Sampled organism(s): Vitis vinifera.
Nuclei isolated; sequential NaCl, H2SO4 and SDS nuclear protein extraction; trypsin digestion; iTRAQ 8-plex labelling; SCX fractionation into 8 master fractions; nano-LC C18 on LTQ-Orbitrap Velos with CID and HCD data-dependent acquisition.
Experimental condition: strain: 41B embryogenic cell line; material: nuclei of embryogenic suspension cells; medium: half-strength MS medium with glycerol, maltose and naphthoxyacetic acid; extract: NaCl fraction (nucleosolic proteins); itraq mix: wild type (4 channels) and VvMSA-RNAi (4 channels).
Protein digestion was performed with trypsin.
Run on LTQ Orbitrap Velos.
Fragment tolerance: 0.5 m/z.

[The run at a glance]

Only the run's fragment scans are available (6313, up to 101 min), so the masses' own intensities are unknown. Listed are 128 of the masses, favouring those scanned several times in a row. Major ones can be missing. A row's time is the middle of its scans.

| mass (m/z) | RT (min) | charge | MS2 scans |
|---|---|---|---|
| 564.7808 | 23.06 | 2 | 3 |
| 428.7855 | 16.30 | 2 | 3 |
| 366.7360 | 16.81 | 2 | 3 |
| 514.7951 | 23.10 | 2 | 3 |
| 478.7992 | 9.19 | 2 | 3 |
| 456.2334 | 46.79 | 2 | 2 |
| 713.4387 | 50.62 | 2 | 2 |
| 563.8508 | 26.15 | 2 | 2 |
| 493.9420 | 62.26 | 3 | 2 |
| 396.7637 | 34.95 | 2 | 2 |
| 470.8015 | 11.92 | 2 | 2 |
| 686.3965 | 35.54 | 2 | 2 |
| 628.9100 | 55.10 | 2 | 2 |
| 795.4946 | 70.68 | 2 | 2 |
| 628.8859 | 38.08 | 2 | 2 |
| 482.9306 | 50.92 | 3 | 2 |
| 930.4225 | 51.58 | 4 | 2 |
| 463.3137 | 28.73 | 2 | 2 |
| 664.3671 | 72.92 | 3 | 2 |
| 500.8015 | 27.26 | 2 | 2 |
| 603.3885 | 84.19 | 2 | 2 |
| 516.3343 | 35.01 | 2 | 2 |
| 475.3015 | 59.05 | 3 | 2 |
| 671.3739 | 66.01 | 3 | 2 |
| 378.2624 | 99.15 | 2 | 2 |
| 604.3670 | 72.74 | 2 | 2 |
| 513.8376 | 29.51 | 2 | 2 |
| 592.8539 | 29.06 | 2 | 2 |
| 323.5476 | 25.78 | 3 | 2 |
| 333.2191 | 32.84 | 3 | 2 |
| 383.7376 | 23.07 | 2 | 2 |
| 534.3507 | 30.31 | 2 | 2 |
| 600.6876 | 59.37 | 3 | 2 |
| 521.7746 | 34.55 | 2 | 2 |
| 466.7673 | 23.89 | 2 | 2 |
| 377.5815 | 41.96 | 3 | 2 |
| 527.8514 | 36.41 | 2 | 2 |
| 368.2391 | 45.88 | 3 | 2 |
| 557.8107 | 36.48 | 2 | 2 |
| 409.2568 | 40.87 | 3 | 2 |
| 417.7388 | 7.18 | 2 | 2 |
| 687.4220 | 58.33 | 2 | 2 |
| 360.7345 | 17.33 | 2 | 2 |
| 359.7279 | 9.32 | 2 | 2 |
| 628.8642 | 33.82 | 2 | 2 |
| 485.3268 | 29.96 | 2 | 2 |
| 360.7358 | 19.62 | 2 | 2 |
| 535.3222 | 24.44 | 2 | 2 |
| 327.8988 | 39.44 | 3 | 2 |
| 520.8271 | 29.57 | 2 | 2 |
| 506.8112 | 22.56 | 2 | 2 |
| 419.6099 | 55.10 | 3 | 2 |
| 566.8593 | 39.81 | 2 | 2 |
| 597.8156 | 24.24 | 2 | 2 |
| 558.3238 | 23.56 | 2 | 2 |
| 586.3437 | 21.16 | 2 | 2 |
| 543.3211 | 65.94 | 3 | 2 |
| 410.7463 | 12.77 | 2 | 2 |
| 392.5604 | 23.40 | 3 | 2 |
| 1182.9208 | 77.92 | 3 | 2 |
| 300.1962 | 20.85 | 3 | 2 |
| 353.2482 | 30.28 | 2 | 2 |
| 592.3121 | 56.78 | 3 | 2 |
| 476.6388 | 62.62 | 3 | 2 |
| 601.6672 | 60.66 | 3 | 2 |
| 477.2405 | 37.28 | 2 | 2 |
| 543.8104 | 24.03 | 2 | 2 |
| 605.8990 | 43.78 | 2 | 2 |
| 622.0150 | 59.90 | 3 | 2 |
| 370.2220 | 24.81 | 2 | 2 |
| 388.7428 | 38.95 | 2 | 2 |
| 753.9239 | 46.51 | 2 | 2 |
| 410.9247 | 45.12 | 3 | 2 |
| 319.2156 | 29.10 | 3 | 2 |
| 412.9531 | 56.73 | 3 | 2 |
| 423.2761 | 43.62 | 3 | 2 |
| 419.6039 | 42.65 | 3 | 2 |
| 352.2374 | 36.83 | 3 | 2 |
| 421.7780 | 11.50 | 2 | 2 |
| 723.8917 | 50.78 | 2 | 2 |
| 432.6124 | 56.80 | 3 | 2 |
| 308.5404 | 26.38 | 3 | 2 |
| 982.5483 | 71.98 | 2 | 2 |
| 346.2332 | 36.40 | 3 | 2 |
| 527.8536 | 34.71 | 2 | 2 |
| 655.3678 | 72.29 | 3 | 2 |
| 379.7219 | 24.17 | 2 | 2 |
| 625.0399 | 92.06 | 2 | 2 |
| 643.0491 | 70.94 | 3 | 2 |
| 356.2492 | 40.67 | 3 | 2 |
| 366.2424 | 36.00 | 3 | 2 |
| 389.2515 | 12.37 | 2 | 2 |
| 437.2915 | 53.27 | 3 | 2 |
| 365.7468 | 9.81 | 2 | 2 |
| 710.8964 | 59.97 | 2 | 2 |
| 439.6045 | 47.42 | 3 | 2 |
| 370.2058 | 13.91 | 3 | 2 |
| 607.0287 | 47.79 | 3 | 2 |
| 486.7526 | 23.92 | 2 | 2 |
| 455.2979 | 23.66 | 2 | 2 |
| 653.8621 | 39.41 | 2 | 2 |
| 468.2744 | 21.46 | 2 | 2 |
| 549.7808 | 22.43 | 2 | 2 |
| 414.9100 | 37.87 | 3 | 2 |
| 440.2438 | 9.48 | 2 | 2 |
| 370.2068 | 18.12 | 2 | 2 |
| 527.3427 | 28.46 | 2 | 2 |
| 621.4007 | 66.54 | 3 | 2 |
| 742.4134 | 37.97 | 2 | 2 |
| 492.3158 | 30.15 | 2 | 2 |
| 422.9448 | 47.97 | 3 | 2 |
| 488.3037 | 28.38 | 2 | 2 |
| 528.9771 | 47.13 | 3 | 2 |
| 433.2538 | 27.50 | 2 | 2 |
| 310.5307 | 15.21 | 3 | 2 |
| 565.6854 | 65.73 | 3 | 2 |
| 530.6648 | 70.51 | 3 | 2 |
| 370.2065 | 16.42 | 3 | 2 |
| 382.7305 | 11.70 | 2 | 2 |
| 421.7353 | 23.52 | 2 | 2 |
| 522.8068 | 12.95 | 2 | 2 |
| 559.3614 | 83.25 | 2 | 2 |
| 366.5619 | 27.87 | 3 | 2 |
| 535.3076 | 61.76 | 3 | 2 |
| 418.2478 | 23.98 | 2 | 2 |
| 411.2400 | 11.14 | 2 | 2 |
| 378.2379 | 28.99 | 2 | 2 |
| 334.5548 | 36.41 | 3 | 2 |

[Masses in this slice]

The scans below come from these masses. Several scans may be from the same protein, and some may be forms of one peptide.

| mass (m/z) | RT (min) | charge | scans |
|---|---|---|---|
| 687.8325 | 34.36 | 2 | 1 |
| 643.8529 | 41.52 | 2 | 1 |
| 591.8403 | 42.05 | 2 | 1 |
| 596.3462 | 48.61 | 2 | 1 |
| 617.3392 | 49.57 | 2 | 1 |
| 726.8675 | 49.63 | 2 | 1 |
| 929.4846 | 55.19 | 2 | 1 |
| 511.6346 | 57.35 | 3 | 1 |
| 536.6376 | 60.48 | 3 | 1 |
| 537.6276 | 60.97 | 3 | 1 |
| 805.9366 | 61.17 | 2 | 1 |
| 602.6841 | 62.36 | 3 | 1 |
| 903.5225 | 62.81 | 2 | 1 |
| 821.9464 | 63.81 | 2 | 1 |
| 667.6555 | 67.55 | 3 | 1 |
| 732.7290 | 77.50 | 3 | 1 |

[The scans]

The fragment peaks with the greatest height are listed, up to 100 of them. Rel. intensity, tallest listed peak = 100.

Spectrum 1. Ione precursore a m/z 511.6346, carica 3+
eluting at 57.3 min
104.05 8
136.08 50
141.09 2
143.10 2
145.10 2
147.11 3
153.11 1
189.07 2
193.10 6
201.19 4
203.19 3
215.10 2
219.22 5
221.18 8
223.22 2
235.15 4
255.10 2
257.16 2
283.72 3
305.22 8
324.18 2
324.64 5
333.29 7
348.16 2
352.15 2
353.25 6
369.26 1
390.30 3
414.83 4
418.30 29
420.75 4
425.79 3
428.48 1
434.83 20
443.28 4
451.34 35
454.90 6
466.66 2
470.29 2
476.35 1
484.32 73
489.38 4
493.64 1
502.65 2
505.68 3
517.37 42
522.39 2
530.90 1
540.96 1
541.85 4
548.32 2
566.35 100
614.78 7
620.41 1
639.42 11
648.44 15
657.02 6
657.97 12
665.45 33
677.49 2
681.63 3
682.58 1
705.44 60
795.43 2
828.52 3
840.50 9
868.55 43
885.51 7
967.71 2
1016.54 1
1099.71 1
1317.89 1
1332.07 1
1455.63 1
Explained peaks:
m/z 451.34: y1
m/z 566.35: y2
m/z 283.72: y2^2+
m/z 665.45: y3
m/z 333.29: y3^2+
m/z 828.52: y4
m/z 414.83: y4^2+
m/z 885.51: y5
m/z 443.28: y5^2+
m/z 1016.54: y6
m/z 418.30: b1
m/z 517.37: b2
m/z 648.44: b3
m/z 705.44: b4
m/z 353.25: b4^2+
m/z 868.55: b5
m/z 434.83: b5^2+
m/z 967.71: b6
m/z 484.32: b6^2+
m/z 541.85: b7^2+
m/z 425.79: b5-18^2+
m/z 390.30: a1
m/z 489.38: a2
m/z 840.50: a5
m/z 505.68: prec-18^3+
m/z 104.05: imm M
m/z 136.08: imm Y
Proposed peptide: [+304.2054]-LVMGYVDK[+304.2054]
Match confidence: 99%
Alternative assignments: nothing close
From: C3H1-type domain-containing protein (VitviT2T_026038, A0ABY9DMP5)

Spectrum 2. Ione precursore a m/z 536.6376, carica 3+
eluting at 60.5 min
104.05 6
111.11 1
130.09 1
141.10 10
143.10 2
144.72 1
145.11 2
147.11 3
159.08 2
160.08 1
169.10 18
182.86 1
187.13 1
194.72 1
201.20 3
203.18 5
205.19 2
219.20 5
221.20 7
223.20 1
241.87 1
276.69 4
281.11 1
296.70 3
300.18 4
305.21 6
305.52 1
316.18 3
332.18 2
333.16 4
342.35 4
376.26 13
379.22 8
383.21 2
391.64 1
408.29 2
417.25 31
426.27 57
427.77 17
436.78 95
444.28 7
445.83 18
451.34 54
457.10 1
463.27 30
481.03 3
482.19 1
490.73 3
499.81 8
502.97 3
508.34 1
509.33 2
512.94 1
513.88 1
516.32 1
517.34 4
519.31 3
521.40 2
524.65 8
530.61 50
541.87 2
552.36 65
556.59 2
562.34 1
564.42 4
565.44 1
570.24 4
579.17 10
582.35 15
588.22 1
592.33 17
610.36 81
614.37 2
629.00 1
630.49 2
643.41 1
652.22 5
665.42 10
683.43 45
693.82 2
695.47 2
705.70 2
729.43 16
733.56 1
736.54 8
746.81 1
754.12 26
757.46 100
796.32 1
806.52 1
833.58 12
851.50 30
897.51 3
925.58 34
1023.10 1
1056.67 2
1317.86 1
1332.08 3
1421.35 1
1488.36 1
Explained peaks:
m/z 451.34: y1
m/z 552.36: y2
m/z 276.69: y2^2+
m/z 683.43: y3
m/z 342.35: y3^2+
m/z 851.50: y5
m/z 426.27: y5^2+
m/z 499.81: y6^2+
m/z 376.26: b1
m/z 610.36: b3
m/z 757.46: b4
m/z 379.22: b4^2+
m/z 427.77: b5^2+
m/z 925.58: b6
m/z 1056.67: b7
m/z 579.17: b8^2+
m/z 665.42: y3-18
m/z 736.54: y4-18
m/z 833.58: y5-18
m/z 417.25: y5-18^2+
m/z 564.42: y7-18^2+
m/z 592.33: b3-18
m/z 570.24: b8-18^2+
m/z 582.35: a3
m/z 729.43: a4
m/z 463.27: b2 or b6^2+
m/z 530.61: prec-18^3+
m/z 104.05: imm M
Proposed peptide: [+304.2054]-ASFFPAMTK[+304.2054]
Match confidence: 99%
Alternative assignments: nothing close
From: pyruvate kinase (OsI_35105_0, A0A438JSB4)

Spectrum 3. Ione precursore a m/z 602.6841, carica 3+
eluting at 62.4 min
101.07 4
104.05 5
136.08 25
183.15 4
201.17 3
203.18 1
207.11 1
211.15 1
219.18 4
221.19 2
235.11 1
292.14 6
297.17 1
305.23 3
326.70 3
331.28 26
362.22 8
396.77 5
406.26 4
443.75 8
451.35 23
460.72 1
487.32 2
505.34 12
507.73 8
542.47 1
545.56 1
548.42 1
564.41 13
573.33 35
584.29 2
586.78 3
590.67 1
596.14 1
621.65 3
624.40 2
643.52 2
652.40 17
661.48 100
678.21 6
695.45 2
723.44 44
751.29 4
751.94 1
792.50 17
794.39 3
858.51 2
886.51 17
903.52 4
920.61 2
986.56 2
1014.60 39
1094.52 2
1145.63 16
Explained peaks:
m/z 451.35: y1
m/z 564.41: y2
m/z 661.48: y3
m/z 331.28: y3^2+
m/z 792.50: y4
m/z 396.77: y4^2+
m/z 920.61: y5
m/z 406.26: b1
m/z 505.34: b2
m/z 652.40: b3
m/z 326.70: b3^2+
m/z 723.44: b4
m/z 362.22: b4^2+
m/z 886.51: b5
m/z 443.75: b5^2+
m/z 1014.60: b6
m/z 507.73: b6^2+
m/z 1145.63: b7
m/z 573.33: b7^2+
m/z 643.52: y3-18
m/z 903.52: y5-17
m/z 695.45: a4
m/z 104.05: imm M
m/z 136.08: imm Y
Proposed peptide: [+304.2054]-TVFAYQMPLK[+304.2054]
Match confidence: 99%
Alternative assignments: nothing close
From: RRM domain-containing protein (VitviT2T_011155, A0ABY9CBK4)

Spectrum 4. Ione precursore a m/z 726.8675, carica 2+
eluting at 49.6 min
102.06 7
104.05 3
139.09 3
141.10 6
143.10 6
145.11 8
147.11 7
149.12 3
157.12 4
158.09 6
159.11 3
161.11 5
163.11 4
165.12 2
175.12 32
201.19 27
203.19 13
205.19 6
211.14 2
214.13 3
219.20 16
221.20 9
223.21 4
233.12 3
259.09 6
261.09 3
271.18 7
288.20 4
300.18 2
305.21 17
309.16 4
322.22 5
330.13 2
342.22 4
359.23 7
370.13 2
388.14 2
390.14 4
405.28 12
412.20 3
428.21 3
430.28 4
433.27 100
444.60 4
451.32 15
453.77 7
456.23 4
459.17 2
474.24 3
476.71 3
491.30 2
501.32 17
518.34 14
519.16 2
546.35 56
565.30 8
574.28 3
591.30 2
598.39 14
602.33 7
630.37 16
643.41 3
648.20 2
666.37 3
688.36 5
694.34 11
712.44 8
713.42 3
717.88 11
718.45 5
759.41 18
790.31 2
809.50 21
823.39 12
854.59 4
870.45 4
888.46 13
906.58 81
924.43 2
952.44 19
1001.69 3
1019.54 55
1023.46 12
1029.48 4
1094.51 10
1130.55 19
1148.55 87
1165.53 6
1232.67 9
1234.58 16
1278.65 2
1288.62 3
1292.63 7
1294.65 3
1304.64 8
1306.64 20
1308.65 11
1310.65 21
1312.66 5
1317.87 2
Explained peaks:
m/z 175.12: y1
m/z 288.20: y2
m/z 359.23: y3
m/z 430.28: y4
m/z 501.32: y5
m/z 630.37: y6
m/z 759.41: y7
m/z 888.46: y8
m/z 1019.54: y9
m/z 565.30: b2
m/z 694.34: b3
m/z 823.39: b4
m/z 952.44: b5
m/z 1023.46: b6
m/z 1094.51: b7
m/z 1165.53: b8
m/z 1278.65: b9
m/z 157.12: y1-18
m/z 158.09: y1-17
m/z 271.18: y2-17
m/z 342.22: y3-17
m/z 870.45: y8-18
m/z 666.37: a3
m/z 924.43: a5
m/z 717.88: prec-18^2+
m/z 104.05: imm M
Proposed peptide: [+304.2054]-EMEEEAAALR
Match confidence: 99%
Alternative assignments: nothing close
From: RRM domain-containing protein (VitviT2T_010695, A0ABY9CA20)

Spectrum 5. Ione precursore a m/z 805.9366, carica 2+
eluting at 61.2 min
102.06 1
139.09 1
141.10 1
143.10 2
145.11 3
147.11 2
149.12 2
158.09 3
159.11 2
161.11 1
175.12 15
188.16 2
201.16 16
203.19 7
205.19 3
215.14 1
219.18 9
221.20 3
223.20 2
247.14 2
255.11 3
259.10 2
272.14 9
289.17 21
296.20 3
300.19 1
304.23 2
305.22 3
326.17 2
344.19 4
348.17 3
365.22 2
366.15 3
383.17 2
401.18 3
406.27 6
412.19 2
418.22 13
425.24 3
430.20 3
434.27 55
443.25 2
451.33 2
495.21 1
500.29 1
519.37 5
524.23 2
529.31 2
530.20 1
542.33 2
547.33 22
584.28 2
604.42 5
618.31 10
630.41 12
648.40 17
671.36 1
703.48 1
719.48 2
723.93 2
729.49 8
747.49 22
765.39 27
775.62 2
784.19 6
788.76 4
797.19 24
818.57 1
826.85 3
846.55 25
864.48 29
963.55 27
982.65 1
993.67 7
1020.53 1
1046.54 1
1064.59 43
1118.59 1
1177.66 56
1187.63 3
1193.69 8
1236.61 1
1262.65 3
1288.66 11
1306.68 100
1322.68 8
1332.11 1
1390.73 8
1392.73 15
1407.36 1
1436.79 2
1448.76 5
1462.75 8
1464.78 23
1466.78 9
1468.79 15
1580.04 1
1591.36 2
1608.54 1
Explained peaks:
m/z 175.12: y1
m/z 289.17: y2
m/z 418.22: y3
m/z 618.31: y5
m/z 765.39: y6
m/z 383.17: y6^2+
m/z 864.48: y7
m/z 963.55: y8
m/z 1064.59: y9
m/z 1177.66: y10
m/z 434.27: b1
m/z 648.40: b3
m/z 747.49: b4
m/z 846.55: b5
m/z 993.67: b6
m/z 1193.69: b8
m/z 1322.68: b9
m/z 1436.79: b10
m/z 158.09: y1-17
m/z 272.14: y2-17
m/z 401.18: y3-17
m/z 630.41: b3-18
m/z 729.49: b4-18
m/z 406.27: a1
m/z 519.37: a2
m/z 719.48: a4
m/z 547.33: b2 or y4
m/z 797.19: prec-18^2+
Proposed peptide: [+304.2054]-ELTVVFAEENR
Match confidence: 99%
Alternative assignments: nothing close
From: RRM domain-containing protein (VitviT2T_020710, A0ABY9D6W7)

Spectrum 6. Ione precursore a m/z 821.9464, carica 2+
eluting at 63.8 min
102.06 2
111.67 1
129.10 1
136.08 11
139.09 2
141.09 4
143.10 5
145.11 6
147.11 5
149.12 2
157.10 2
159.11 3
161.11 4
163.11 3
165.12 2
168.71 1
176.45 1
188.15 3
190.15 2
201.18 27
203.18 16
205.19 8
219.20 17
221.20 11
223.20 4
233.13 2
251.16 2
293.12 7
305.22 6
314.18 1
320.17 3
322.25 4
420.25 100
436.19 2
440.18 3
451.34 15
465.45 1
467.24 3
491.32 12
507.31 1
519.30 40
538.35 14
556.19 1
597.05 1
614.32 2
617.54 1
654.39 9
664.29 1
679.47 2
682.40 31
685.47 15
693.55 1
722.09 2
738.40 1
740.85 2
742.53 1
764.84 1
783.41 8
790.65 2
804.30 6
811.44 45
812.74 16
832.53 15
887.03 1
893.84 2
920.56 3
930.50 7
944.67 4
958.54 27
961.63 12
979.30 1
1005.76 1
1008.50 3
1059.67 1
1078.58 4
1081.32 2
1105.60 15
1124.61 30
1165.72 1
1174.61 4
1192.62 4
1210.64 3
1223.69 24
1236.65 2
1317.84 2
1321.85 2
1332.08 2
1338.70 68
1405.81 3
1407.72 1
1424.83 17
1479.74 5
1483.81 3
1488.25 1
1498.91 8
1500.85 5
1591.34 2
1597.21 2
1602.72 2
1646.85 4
Explained peaks:
m/z 451.34: y1
m/z 538.35: y2
m/z 685.47: y3
m/z 832.53: y4
m/z 961.63: y5
m/z 1124.61: y6
m/z 1223.69: y7
m/z 420.25: b1
m/z 519.30: b2
m/z 682.40: b3
m/z 811.44: b4
m/z 958.54: b5
m/z 1105.60: b6
m/z 1192.62: b7
m/z 944.67: y5-17
m/z 1174.61: b7-18
m/z 491.32: a2
m/z 654.39: a3
m/z 783.41: a4
m/z 930.50: a5
m/z 812.74: prec-18^2+
m/z 136.08: imm Y
Proposed peptide: [+304.2054]-DVYEFFSK[+304.2054]
Match confidence: 99%
Alternative assignments: nothing close
From: RRM domain-containing protein (VitviT2T_011155, A0ABY9CBK4)

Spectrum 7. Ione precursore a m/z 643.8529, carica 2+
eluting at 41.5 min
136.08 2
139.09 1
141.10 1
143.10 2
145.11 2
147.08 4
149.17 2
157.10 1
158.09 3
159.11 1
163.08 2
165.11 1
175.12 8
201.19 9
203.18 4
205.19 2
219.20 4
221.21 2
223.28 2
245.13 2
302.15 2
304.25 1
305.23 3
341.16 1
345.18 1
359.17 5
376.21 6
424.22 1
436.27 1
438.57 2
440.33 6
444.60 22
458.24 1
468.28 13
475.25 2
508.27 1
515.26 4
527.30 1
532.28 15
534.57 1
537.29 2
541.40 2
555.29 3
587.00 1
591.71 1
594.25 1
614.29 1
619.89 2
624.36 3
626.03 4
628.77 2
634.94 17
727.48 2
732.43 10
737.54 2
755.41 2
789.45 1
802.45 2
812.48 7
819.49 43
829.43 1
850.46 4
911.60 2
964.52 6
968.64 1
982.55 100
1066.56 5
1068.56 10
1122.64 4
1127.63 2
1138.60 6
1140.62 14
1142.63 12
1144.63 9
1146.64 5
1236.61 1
Explained peaks:
m/z 175.12: y1
m/z 376.21: y4
m/z 475.25: y5
m/z 532.28: y6
m/z 732.43: y8
m/z 819.49: y9
m/z 468.28: b1
m/z 555.29: b2
m/z 755.41: b4
m/z 812.48: b5
m/z 911.60: b6
m/z 158.09: y1-17
m/z 245.13: y2-17
m/z 302.15: y3-17
m/z 359.17: y4-17
m/z 515.26: y6-17
m/z 537.29: b2-18
m/z 624.36: b3-18
m/z 440.33: a1
m/z 727.48: a4
m/z 634.94: prec-18^2+
Proposed peptide: [+304.2054]-YSSLGVGGSR
Match confidence: 95%
Alternative assignments: nothing close
From: Eukaryotic translation initiation factor 4B2 (VitviT2T_000613, A0ABY9BD77)

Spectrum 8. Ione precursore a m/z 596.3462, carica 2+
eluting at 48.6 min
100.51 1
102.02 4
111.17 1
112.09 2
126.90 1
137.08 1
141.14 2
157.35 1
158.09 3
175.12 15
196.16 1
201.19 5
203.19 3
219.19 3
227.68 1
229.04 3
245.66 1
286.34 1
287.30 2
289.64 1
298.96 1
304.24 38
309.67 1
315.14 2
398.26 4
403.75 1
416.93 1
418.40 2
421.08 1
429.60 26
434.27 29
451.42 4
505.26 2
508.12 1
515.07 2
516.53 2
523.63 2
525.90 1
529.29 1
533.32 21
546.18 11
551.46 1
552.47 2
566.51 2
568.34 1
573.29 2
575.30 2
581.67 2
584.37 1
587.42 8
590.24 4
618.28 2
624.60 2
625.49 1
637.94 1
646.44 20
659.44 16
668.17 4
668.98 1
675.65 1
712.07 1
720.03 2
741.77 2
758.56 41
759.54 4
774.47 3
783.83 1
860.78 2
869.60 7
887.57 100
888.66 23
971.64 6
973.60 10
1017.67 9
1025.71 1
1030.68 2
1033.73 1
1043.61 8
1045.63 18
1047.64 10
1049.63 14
Explained peaks:
m/z 175.12: y1
m/z 304.24: y2
m/z 546.18: y4
m/z 659.44: y5
m/z 758.56: y6
m/z 434.27: b1
m/z 533.32: b2
m/z 646.44: b3
m/z 759.54: b4
m/z 1017.67: b6
m/z 158.09: y1-17
m/z 287.30: y2-17
m/z 587.42: prec-18^2+
Proposed peptide: [+304.2054]-EVLLEER
Match confidence: 95%
Alternative assignments: nothing close
From: Eukaryotic translation initiation factor 4B2 (VitviT2T_000613, A0ABY9BD77)

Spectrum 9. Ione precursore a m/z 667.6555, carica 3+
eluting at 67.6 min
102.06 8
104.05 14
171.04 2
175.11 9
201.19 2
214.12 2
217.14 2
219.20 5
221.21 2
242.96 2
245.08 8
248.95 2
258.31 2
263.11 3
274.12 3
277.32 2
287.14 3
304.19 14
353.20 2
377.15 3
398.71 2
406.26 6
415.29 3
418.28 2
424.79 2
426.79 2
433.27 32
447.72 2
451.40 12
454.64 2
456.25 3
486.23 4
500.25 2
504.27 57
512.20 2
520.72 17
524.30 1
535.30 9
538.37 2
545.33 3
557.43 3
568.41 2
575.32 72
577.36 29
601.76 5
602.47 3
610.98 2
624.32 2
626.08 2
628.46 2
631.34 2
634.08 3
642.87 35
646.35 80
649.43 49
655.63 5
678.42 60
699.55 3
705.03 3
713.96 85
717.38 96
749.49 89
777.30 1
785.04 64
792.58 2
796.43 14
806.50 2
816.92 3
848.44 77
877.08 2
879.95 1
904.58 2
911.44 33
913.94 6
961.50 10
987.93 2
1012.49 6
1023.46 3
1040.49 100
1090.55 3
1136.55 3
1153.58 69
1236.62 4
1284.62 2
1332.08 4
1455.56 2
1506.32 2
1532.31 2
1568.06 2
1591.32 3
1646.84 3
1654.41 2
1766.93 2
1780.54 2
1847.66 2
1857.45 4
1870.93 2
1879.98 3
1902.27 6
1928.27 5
Explained peaks:
m/z 175.11: y1
m/z 304.19: y2
m/z 433.27: y3
m/z 217.14: y3^2+
m/z 504.27: y4
m/z 575.32: y5
m/z 646.35: y6
m/z 717.38: y7
m/z 848.44: y8
m/z 424.79: y8^2+
m/z 961.50: y9
m/z 1090.55: y10
m/z 406.26: b1
m/z 535.30: b2
m/z 649.43: b3
m/z 796.43: b4
m/z 911.44: b5
m/z 1040.49: b6
m/z 520.72: b6^2+
m/z 1153.58: b7
m/z 577.36: b7^2+
m/z 1284.62: b8
m/z 642.87: b8^2+
m/z 678.42: b9^2+
m/z 713.96: b10^2+
m/z 749.49: b11^2+
m/z 785.04: b12^2+
m/z 913.94: b14^2+
m/z 287.14: y2-17
m/z 415.29: y3-18
m/z 486.23: y4-18
m/z 1023.46: b6-17
m/z 1136.55: b7-17
m/z 705.03: b10-18^2+
m/z 1012.49: a6
m/z 104.05: imm M
Proposed peptide: [+304.2054]-TENFDELMAAAAEER
Match confidence: 99%
Alternative assignments: nothing close
From: DNA/RNA-binding protein Alba-like domain-containing protein (VvCHDp000080_5, A0A438JQ65)

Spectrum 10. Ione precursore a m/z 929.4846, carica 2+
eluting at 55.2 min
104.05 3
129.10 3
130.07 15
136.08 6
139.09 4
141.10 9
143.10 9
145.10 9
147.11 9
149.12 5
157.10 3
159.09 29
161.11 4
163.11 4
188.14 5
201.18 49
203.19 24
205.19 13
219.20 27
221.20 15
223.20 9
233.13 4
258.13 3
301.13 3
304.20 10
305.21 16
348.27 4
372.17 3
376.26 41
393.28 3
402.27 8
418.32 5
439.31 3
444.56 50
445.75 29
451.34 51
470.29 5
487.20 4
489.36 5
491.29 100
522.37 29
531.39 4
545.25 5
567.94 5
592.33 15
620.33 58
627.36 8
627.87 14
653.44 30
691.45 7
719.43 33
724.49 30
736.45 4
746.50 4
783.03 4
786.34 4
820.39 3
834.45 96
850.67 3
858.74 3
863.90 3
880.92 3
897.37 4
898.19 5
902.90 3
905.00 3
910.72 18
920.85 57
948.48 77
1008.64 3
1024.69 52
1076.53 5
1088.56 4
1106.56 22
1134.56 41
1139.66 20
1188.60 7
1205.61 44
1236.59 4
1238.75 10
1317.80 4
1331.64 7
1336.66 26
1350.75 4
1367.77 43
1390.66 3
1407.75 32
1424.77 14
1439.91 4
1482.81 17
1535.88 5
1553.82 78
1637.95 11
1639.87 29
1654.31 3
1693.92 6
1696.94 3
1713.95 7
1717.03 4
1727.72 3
Explained peaks:
m/z 451.34: y1
m/z 522.37: y2
m/z 653.44: y3
m/z 724.49: y4
m/z 910.72: y5
m/z 1024.69: y6
m/z 1139.66: y7
m/z 1238.75: y8
m/z 1367.77: y9
m/z 1482.81: y10
m/z 376.26: b1
m/z 491.29: b2
m/z 620.33: b3
m/z 719.43: b4
m/z 834.45: b5
m/z 948.48: b6
m/z 1134.56: b7
m/z 1205.61: b8
m/z 1336.66: b9
m/z 1407.75: b10
m/z 1350.75: y9-17
m/z 1188.60: b8-17
m/z 1390.66: b10-17
m/z 348.27: a1
m/z 592.33: a3
m/z 691.45: a4
m/z 1106.56: a7
m/z 920.85: prec-18^2+
m/z 104.05: imm M
m/z 159.09: imm W
Proposed peptide: [+304.2054]-ADEVDNWAMAK[+304.2054]
Match confidence: 99%
Alternative assignments: nothing close
From: Eukaryotic translation initiation factor 4B2 (VitviT2T_000613, A0ABY9BD77)

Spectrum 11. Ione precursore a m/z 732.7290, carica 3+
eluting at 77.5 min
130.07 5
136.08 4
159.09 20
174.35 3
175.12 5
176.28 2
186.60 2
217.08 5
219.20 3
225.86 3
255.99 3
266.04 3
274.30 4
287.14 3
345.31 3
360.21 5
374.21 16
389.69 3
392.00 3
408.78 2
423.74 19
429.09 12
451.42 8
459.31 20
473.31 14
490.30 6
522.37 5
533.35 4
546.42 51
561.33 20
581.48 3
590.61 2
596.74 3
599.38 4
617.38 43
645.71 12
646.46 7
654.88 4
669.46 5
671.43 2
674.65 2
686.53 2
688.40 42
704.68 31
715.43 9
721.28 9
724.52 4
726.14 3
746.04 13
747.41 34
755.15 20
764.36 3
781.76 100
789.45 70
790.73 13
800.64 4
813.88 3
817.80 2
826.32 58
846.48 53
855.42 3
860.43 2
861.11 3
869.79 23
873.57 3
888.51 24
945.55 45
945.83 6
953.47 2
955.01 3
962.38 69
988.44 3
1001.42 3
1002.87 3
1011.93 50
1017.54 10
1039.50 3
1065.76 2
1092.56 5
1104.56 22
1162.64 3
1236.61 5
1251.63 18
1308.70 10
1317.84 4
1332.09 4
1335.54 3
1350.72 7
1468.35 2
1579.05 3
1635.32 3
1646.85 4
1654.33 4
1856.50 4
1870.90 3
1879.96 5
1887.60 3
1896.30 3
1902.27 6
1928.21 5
Explained peaks:
m/z 175.12: y1
m/z 274.30: y2
m/z 345.31: y3
m/z 459.31: y4
m/z 546.42: y5
m/z 617.38: y6
m/z 688.40: y7
m/z 789.45: y8
m/z 888.51: y9
m/z 1017.54: y10
m/z 1104.56: y11
m/z 1251.63: y12
m/z 1350.72: y13
m/z 490.30: b2
m/z 561.33: b3
m/z 747.41: b4
m/z 374.21: b4^2+
m/z 846.48: b5
m/z 423.74: b5^2+
m/z 945.55: b6
m/z 1092.56: b7
m/z 1308.70: b9
m/z 654.88: b9^2+
m/z 704.68: b10^2+
m/z 755.15: b11^2+
m/z 790.73: b12^2+
m/z 826.32: b13^2+
m/z 869.79: b14^2+
m/z 962.38: b16^2+
m/z 1011.93: b17^2+
m/z 599.38: y6-18
m/z 671.43: y7-17
m/z 1162.64: b8-17
m/z 645.71: b9-18^2+
m/z 746.04: b11-18^2+
m/z 781.76: b12-18^2+
m/z 860.43: b14-18^2+
m/z 533.35: a3
m/z 473.31: b2-17 or b6^2+
m/z 159.09: imm W
Proposed peptide: [+304.2054]-GQAWVVFSEVTAASNAVR
Match confidence: 99%
Alternative assignments: nothing close
From: U2 small nuclear ribonucleoprotein B (U2B''_0, A0A438KNP0)

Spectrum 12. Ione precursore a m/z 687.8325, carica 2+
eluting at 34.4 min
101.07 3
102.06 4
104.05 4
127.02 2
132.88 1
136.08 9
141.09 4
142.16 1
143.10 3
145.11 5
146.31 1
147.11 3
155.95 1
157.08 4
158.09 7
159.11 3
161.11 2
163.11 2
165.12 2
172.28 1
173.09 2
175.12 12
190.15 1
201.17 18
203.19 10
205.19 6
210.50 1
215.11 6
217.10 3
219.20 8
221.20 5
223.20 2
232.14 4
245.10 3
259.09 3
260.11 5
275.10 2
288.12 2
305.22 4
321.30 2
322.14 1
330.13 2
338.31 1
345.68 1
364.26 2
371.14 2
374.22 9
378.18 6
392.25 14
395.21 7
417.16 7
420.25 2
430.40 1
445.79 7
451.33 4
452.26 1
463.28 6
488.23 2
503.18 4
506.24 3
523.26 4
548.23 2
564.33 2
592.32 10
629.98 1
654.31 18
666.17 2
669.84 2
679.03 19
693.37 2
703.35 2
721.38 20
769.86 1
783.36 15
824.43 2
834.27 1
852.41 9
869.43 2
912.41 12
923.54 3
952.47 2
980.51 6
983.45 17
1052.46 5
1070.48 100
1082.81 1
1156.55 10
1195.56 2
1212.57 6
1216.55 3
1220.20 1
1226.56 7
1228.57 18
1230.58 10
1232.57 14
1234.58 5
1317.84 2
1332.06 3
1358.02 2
Explained peaks:
m/z 175.12: y1
m/z 232.14: y2
m/z 395.21: y3
m/z 523.26: y4
m/z 654.31: y5
m/z 783.36: y6
m/z 912.41: y7
m/z 983.45: y8
m/z 392.25: b1
m/z 463.28: b2
m/z 592.32: b3
m/z 721.38: b4
m/z 852.41: b5
m/z 980.51: b6
m/z 157.08: y1-18
m/z 158.09: y1-17
m/z 215.11: y2-17
m/z 378.18: y3-17
m/z 506.24: y4-17
m/z 693.37: a4
m/z 952.47: a6
m/z 679.03: prec-18^2+
m/z 104.05: imm M
m/z 136.08: imm Y
Proposed peptide: [+304.2054]-SAEEMQYGR
Match confidence: 99%
Alternative assignments: nothing close
From: Eukaryotic translation initiation factor 4B2 (VitviT2T_000613, A0ABY9BD77)

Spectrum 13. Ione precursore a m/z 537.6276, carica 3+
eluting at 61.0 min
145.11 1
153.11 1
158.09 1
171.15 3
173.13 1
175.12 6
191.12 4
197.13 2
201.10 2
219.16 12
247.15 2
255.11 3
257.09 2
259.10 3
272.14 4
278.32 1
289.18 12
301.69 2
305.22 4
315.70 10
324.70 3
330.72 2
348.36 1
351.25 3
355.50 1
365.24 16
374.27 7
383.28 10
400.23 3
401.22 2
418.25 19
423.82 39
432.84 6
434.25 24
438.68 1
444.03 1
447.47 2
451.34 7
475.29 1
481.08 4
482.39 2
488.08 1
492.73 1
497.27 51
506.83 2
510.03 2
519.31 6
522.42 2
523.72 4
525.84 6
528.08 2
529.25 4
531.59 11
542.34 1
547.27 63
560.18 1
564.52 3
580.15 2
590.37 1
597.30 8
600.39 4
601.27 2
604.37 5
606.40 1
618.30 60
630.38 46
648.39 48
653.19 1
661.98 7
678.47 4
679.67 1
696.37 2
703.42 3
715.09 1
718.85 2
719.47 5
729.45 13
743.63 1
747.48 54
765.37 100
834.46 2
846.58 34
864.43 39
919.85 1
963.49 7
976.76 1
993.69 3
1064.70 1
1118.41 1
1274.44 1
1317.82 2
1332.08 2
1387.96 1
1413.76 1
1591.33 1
Same neutral mass as scan 5, in a different charge state and at about the same time. The peaks in common include scan 5's y1, y2, y3, y5, y6, y6^2+, y7 and y8.
Explained peaks:
m/z 175.12: y1
m/z 289.18: y2
m/z 418.25: y3
m/z 547.27: y4
m/z 618.30: y5
m/z 765.37: y6
m/z 383.28: y6^2+
m/z 864.43: y7
m/z 432.84: y7^2+
m/z 963.49: y8
m/z 434.25: b1
m/z 648.39: b3
m/z 324.70: b3^2+
m/z 747.48: b4
m/z 846.58: b5
m/z 423.82: b5^2+
m/z 993.69: b6
m/z 497.27: b6^2+
m/z 597.30: b8^2+
m/z 661.98: b9^2+
m/z 718.85: b10^2+
m/z 272.14: y2-17
m/z 400.23: y3-18
m/z 630.38: b3-18
m/z 315.70: b3-18^2+
m/z 729.45: b4-18
m/z 365.24: b4-18^2+
m/z 519.31: a2
m/z 531.59: prec-18^3+
Proposed peptide: [+304.2054]-ELTVVFAEENR
Match confidence: 99%
Alternative assignments: nothing close
From: RRM domain-containing protein (VitviT2T_020710, A0ABY9D6W7)

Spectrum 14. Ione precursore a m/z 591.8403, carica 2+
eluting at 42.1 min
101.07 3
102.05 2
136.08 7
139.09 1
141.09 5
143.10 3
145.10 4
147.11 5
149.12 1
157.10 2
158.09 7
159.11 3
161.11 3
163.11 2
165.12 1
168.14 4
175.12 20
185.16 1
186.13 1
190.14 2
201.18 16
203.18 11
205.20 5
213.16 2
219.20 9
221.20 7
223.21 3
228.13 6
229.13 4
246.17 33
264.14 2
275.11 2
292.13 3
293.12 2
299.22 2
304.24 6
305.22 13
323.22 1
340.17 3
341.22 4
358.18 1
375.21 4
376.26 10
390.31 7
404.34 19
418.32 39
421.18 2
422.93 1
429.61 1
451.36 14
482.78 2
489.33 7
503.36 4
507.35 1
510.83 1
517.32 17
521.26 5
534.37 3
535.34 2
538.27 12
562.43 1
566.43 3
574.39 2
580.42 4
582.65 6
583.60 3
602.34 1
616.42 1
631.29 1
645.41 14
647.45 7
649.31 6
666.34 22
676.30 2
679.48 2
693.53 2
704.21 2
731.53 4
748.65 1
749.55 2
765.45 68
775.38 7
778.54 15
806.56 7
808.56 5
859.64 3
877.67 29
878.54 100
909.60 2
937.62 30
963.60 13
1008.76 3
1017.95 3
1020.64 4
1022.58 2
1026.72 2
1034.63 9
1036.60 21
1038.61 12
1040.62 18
Explained peaks:
m/z 175.12: y1
m/z 246.17: y2
m/z 375.21: y3
m/z 538.27: y4
m/z 666.34: y5
m/z 765.45: y6
m/z 418.32: b1
m/z 517.32: b2
m/z 645.41: b3
m/z 808.56: b4
m/z 937.62: b5
m/z 158.09: y1-17
m/z 228.13: y2-18
m/z 521.26: y4-17
m/z 649.31: y5-17
m/z 390.31: a1
m/z 489.33: a2
m/z 136.08: imm Y
Proposed peptide: [+304.2054]-IVQYEAR
Match confidence: 98%
Alternative assignments: nothing close
From: DNA-directed RNA polymerases II, IV and V subunit 12 (VitviT2T_005124, A0ABY9BSY3)

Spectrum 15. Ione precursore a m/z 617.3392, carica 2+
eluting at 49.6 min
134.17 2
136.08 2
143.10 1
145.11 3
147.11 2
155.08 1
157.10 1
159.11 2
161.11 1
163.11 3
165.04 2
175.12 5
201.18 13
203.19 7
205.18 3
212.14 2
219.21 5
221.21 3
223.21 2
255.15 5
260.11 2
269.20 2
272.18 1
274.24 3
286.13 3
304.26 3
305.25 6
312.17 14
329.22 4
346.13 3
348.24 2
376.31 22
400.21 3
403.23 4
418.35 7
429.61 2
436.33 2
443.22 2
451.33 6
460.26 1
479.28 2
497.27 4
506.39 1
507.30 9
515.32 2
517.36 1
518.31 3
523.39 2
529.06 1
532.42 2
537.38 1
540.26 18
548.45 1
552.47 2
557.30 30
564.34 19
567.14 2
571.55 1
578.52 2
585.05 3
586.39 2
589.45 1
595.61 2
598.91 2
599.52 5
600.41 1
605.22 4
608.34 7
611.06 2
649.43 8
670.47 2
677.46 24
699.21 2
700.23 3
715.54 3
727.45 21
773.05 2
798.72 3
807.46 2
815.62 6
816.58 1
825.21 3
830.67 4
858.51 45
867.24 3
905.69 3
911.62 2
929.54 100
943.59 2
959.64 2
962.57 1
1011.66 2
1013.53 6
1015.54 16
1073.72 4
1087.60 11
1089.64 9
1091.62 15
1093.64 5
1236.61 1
Explained peaks:
m/z 175.12: y1
m/z 329.22: y3
m/z 557.30: y5
m/z 670.47: y6
m/z 727.45: y7
m/z 858.51: y8
m/z 376.31: b1
m/z 507.30: b2
m/z 564.34: b3
m/z 677.46: b4
m/z 255.15: y2-17
m/z 312.17: y3-17
m/z 443.22: y4-17
m/z 540.26: y5-17
m/z 479.28: a2
m/z 649.43: a4
m/z 608.34: prec-18^2+
Proposed peptide: [+304.2054]-AMGIPMGPR
Match confidence: 99%
Alternative assignments: nothing close
From: SAM domain-containing protein (VitviT2T_010159, A0ABY9C6Y3)

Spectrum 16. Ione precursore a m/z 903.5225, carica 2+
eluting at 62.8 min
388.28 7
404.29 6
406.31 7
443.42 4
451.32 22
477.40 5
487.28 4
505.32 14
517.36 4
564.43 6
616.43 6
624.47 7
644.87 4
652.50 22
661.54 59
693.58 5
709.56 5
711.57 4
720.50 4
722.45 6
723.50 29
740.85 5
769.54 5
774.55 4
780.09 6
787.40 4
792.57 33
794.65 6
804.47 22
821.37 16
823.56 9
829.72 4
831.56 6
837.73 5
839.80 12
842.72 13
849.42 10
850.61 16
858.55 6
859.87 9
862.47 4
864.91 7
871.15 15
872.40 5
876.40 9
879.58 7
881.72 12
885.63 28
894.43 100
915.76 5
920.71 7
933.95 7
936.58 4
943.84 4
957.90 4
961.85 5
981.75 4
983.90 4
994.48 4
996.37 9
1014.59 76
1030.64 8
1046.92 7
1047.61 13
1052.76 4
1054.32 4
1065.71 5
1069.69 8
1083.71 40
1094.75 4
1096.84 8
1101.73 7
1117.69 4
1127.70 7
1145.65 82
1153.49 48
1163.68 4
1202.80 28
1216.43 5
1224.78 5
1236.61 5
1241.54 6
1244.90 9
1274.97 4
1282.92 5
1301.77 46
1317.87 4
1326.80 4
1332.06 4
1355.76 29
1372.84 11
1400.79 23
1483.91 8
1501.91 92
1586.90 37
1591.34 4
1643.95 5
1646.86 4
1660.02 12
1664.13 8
The same neutral mass as scan 3, in a different charge state and at about the same time. Recurring here: scan 3's b4, b6, b7, y1, y2, y3, y4 and y5.
Explained peaks:
m/z 451.32: y1
m/z 564.43: y2
m/z 661.54: y3
m/z 792.57: y4
m/z 920.71: y5
m/z 1083.71: y6
m/z 1301.77: y8
m/z 1400.79: y9
m/z 406.31: b1
m/z 505.32: b2
m/z 652.50: b3
m/z 723.50: b4
m/z 1014.59: b6
m/z 1145.65: b7
m/z 1355.76: b9
m/z 774.55: y4-18
m/z 487.28: b2-18
m/z 1127.70: b7-18
m/z 1224.78: b8-18
m/z 477.40: a2
m/z 624.47: a3
m/z 858.55: a5
m/z 1117.69: a7
m/z 894.43: prec-18^2+
Proposed peptide: [+304.2054]-TVFAYQMPLK[+304.2054]
Match confidence: 99%
Alternative assignments: nothing close
From: RRM domain-containing protein (VitviT2T_011155, A0ABY9CBK4)

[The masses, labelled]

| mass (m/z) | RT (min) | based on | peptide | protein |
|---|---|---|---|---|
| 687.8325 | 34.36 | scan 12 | [+304.2054]-SAEEMQYGR | Eukaryotic translation initiation factor 4B2 (A0ABY9BD77) |
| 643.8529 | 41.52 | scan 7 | [+304.2054]-YSSLGVGGSR | Eukaryotic translation initiation factor 4B2 (A0ABY9BD77) |
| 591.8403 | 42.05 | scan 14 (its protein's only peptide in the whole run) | [+304.2054]-IVQYEAR | DNA-directed RNA polymerases II, IV and V subunit 12 (A0ABY9BSY3) (rests on one peptide) |
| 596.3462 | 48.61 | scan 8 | [+304.2054]-EVLLEER | Eukaryotic translation initiation factor 4B2 (A0ABY9BD77) |
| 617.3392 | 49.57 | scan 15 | [+304.2054]-AMGIPMGPR | SAM domain-containing protein (A0ABY9C6Y3) |
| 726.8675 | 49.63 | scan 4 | [+304.2054]-EMEEEAAALR | RRM domain-containing protein (A0ABY9CA20) |
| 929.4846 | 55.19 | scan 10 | [+304.2054]-ADEVDNWAMAK[+304.2054] | Eukaryotic translation initiation factor 4B2 (A0ABY9BD77) |
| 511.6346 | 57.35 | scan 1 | [+304.2054]-LVMGYVDK[+304.2054] | C3H1-type domain-containing protein (A0ABY9DMP5) |
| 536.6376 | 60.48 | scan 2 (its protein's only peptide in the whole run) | [+304.2054]-ASFFPAMTK[+304.2054] | pyruvate kinase (A0A438JSB4) (rests on one peptide) |
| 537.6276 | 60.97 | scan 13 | [+304.2054]-ELTVVFAEENR | RRM domain-containing protein (A0ABY9D6W7) |
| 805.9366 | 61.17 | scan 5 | [+304.2054]-ELTVVFAEENR | RRM domain-containing protein (A0ABY9D6W7) |
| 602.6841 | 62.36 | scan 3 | [+304.2054]-TVFAYQMPLK[+304.2054] | RRM domain-containing protein (A0ABY9CBK4) |
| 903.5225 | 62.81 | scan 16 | [+304.2054]-TVFAYQMPLK[+304.2054] | RRM domain-containing protein (A0ABY9CBK4) |
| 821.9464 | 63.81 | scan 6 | [+304.2054]-DVYEFFSK[+304.2054] | RRM domain-containing protein (A0ABY9CBK4) |
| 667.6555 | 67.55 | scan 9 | [+304.2054]-TENFDELMAAAAEER | DNA/RNA-binding protein Alba-like domain-containing protein (A0A438JQ65) |
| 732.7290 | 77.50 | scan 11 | [+304.2054]-GQAWVVFSEVTAASNAVR | U2 small nuclear ribonucleoprotein B (A0A438KNP0) |

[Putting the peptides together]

- Scans 3, 6 and 16: 2 peptides of RRM domain-containing protein (VitviT2T_011155, A0ABY9CBK4). These scans cover residues 237-246 and 251-258 of its 608 residues.
- Scans 7, 8, 10 and 12: 4 peptides of Eukaryotic translation initiation factor 4B2 (VitviT2T_000613, A0ABY9BD77). These scans cover residues 102-110, 167-177, 193-202 and 351-357 of its 522 residues.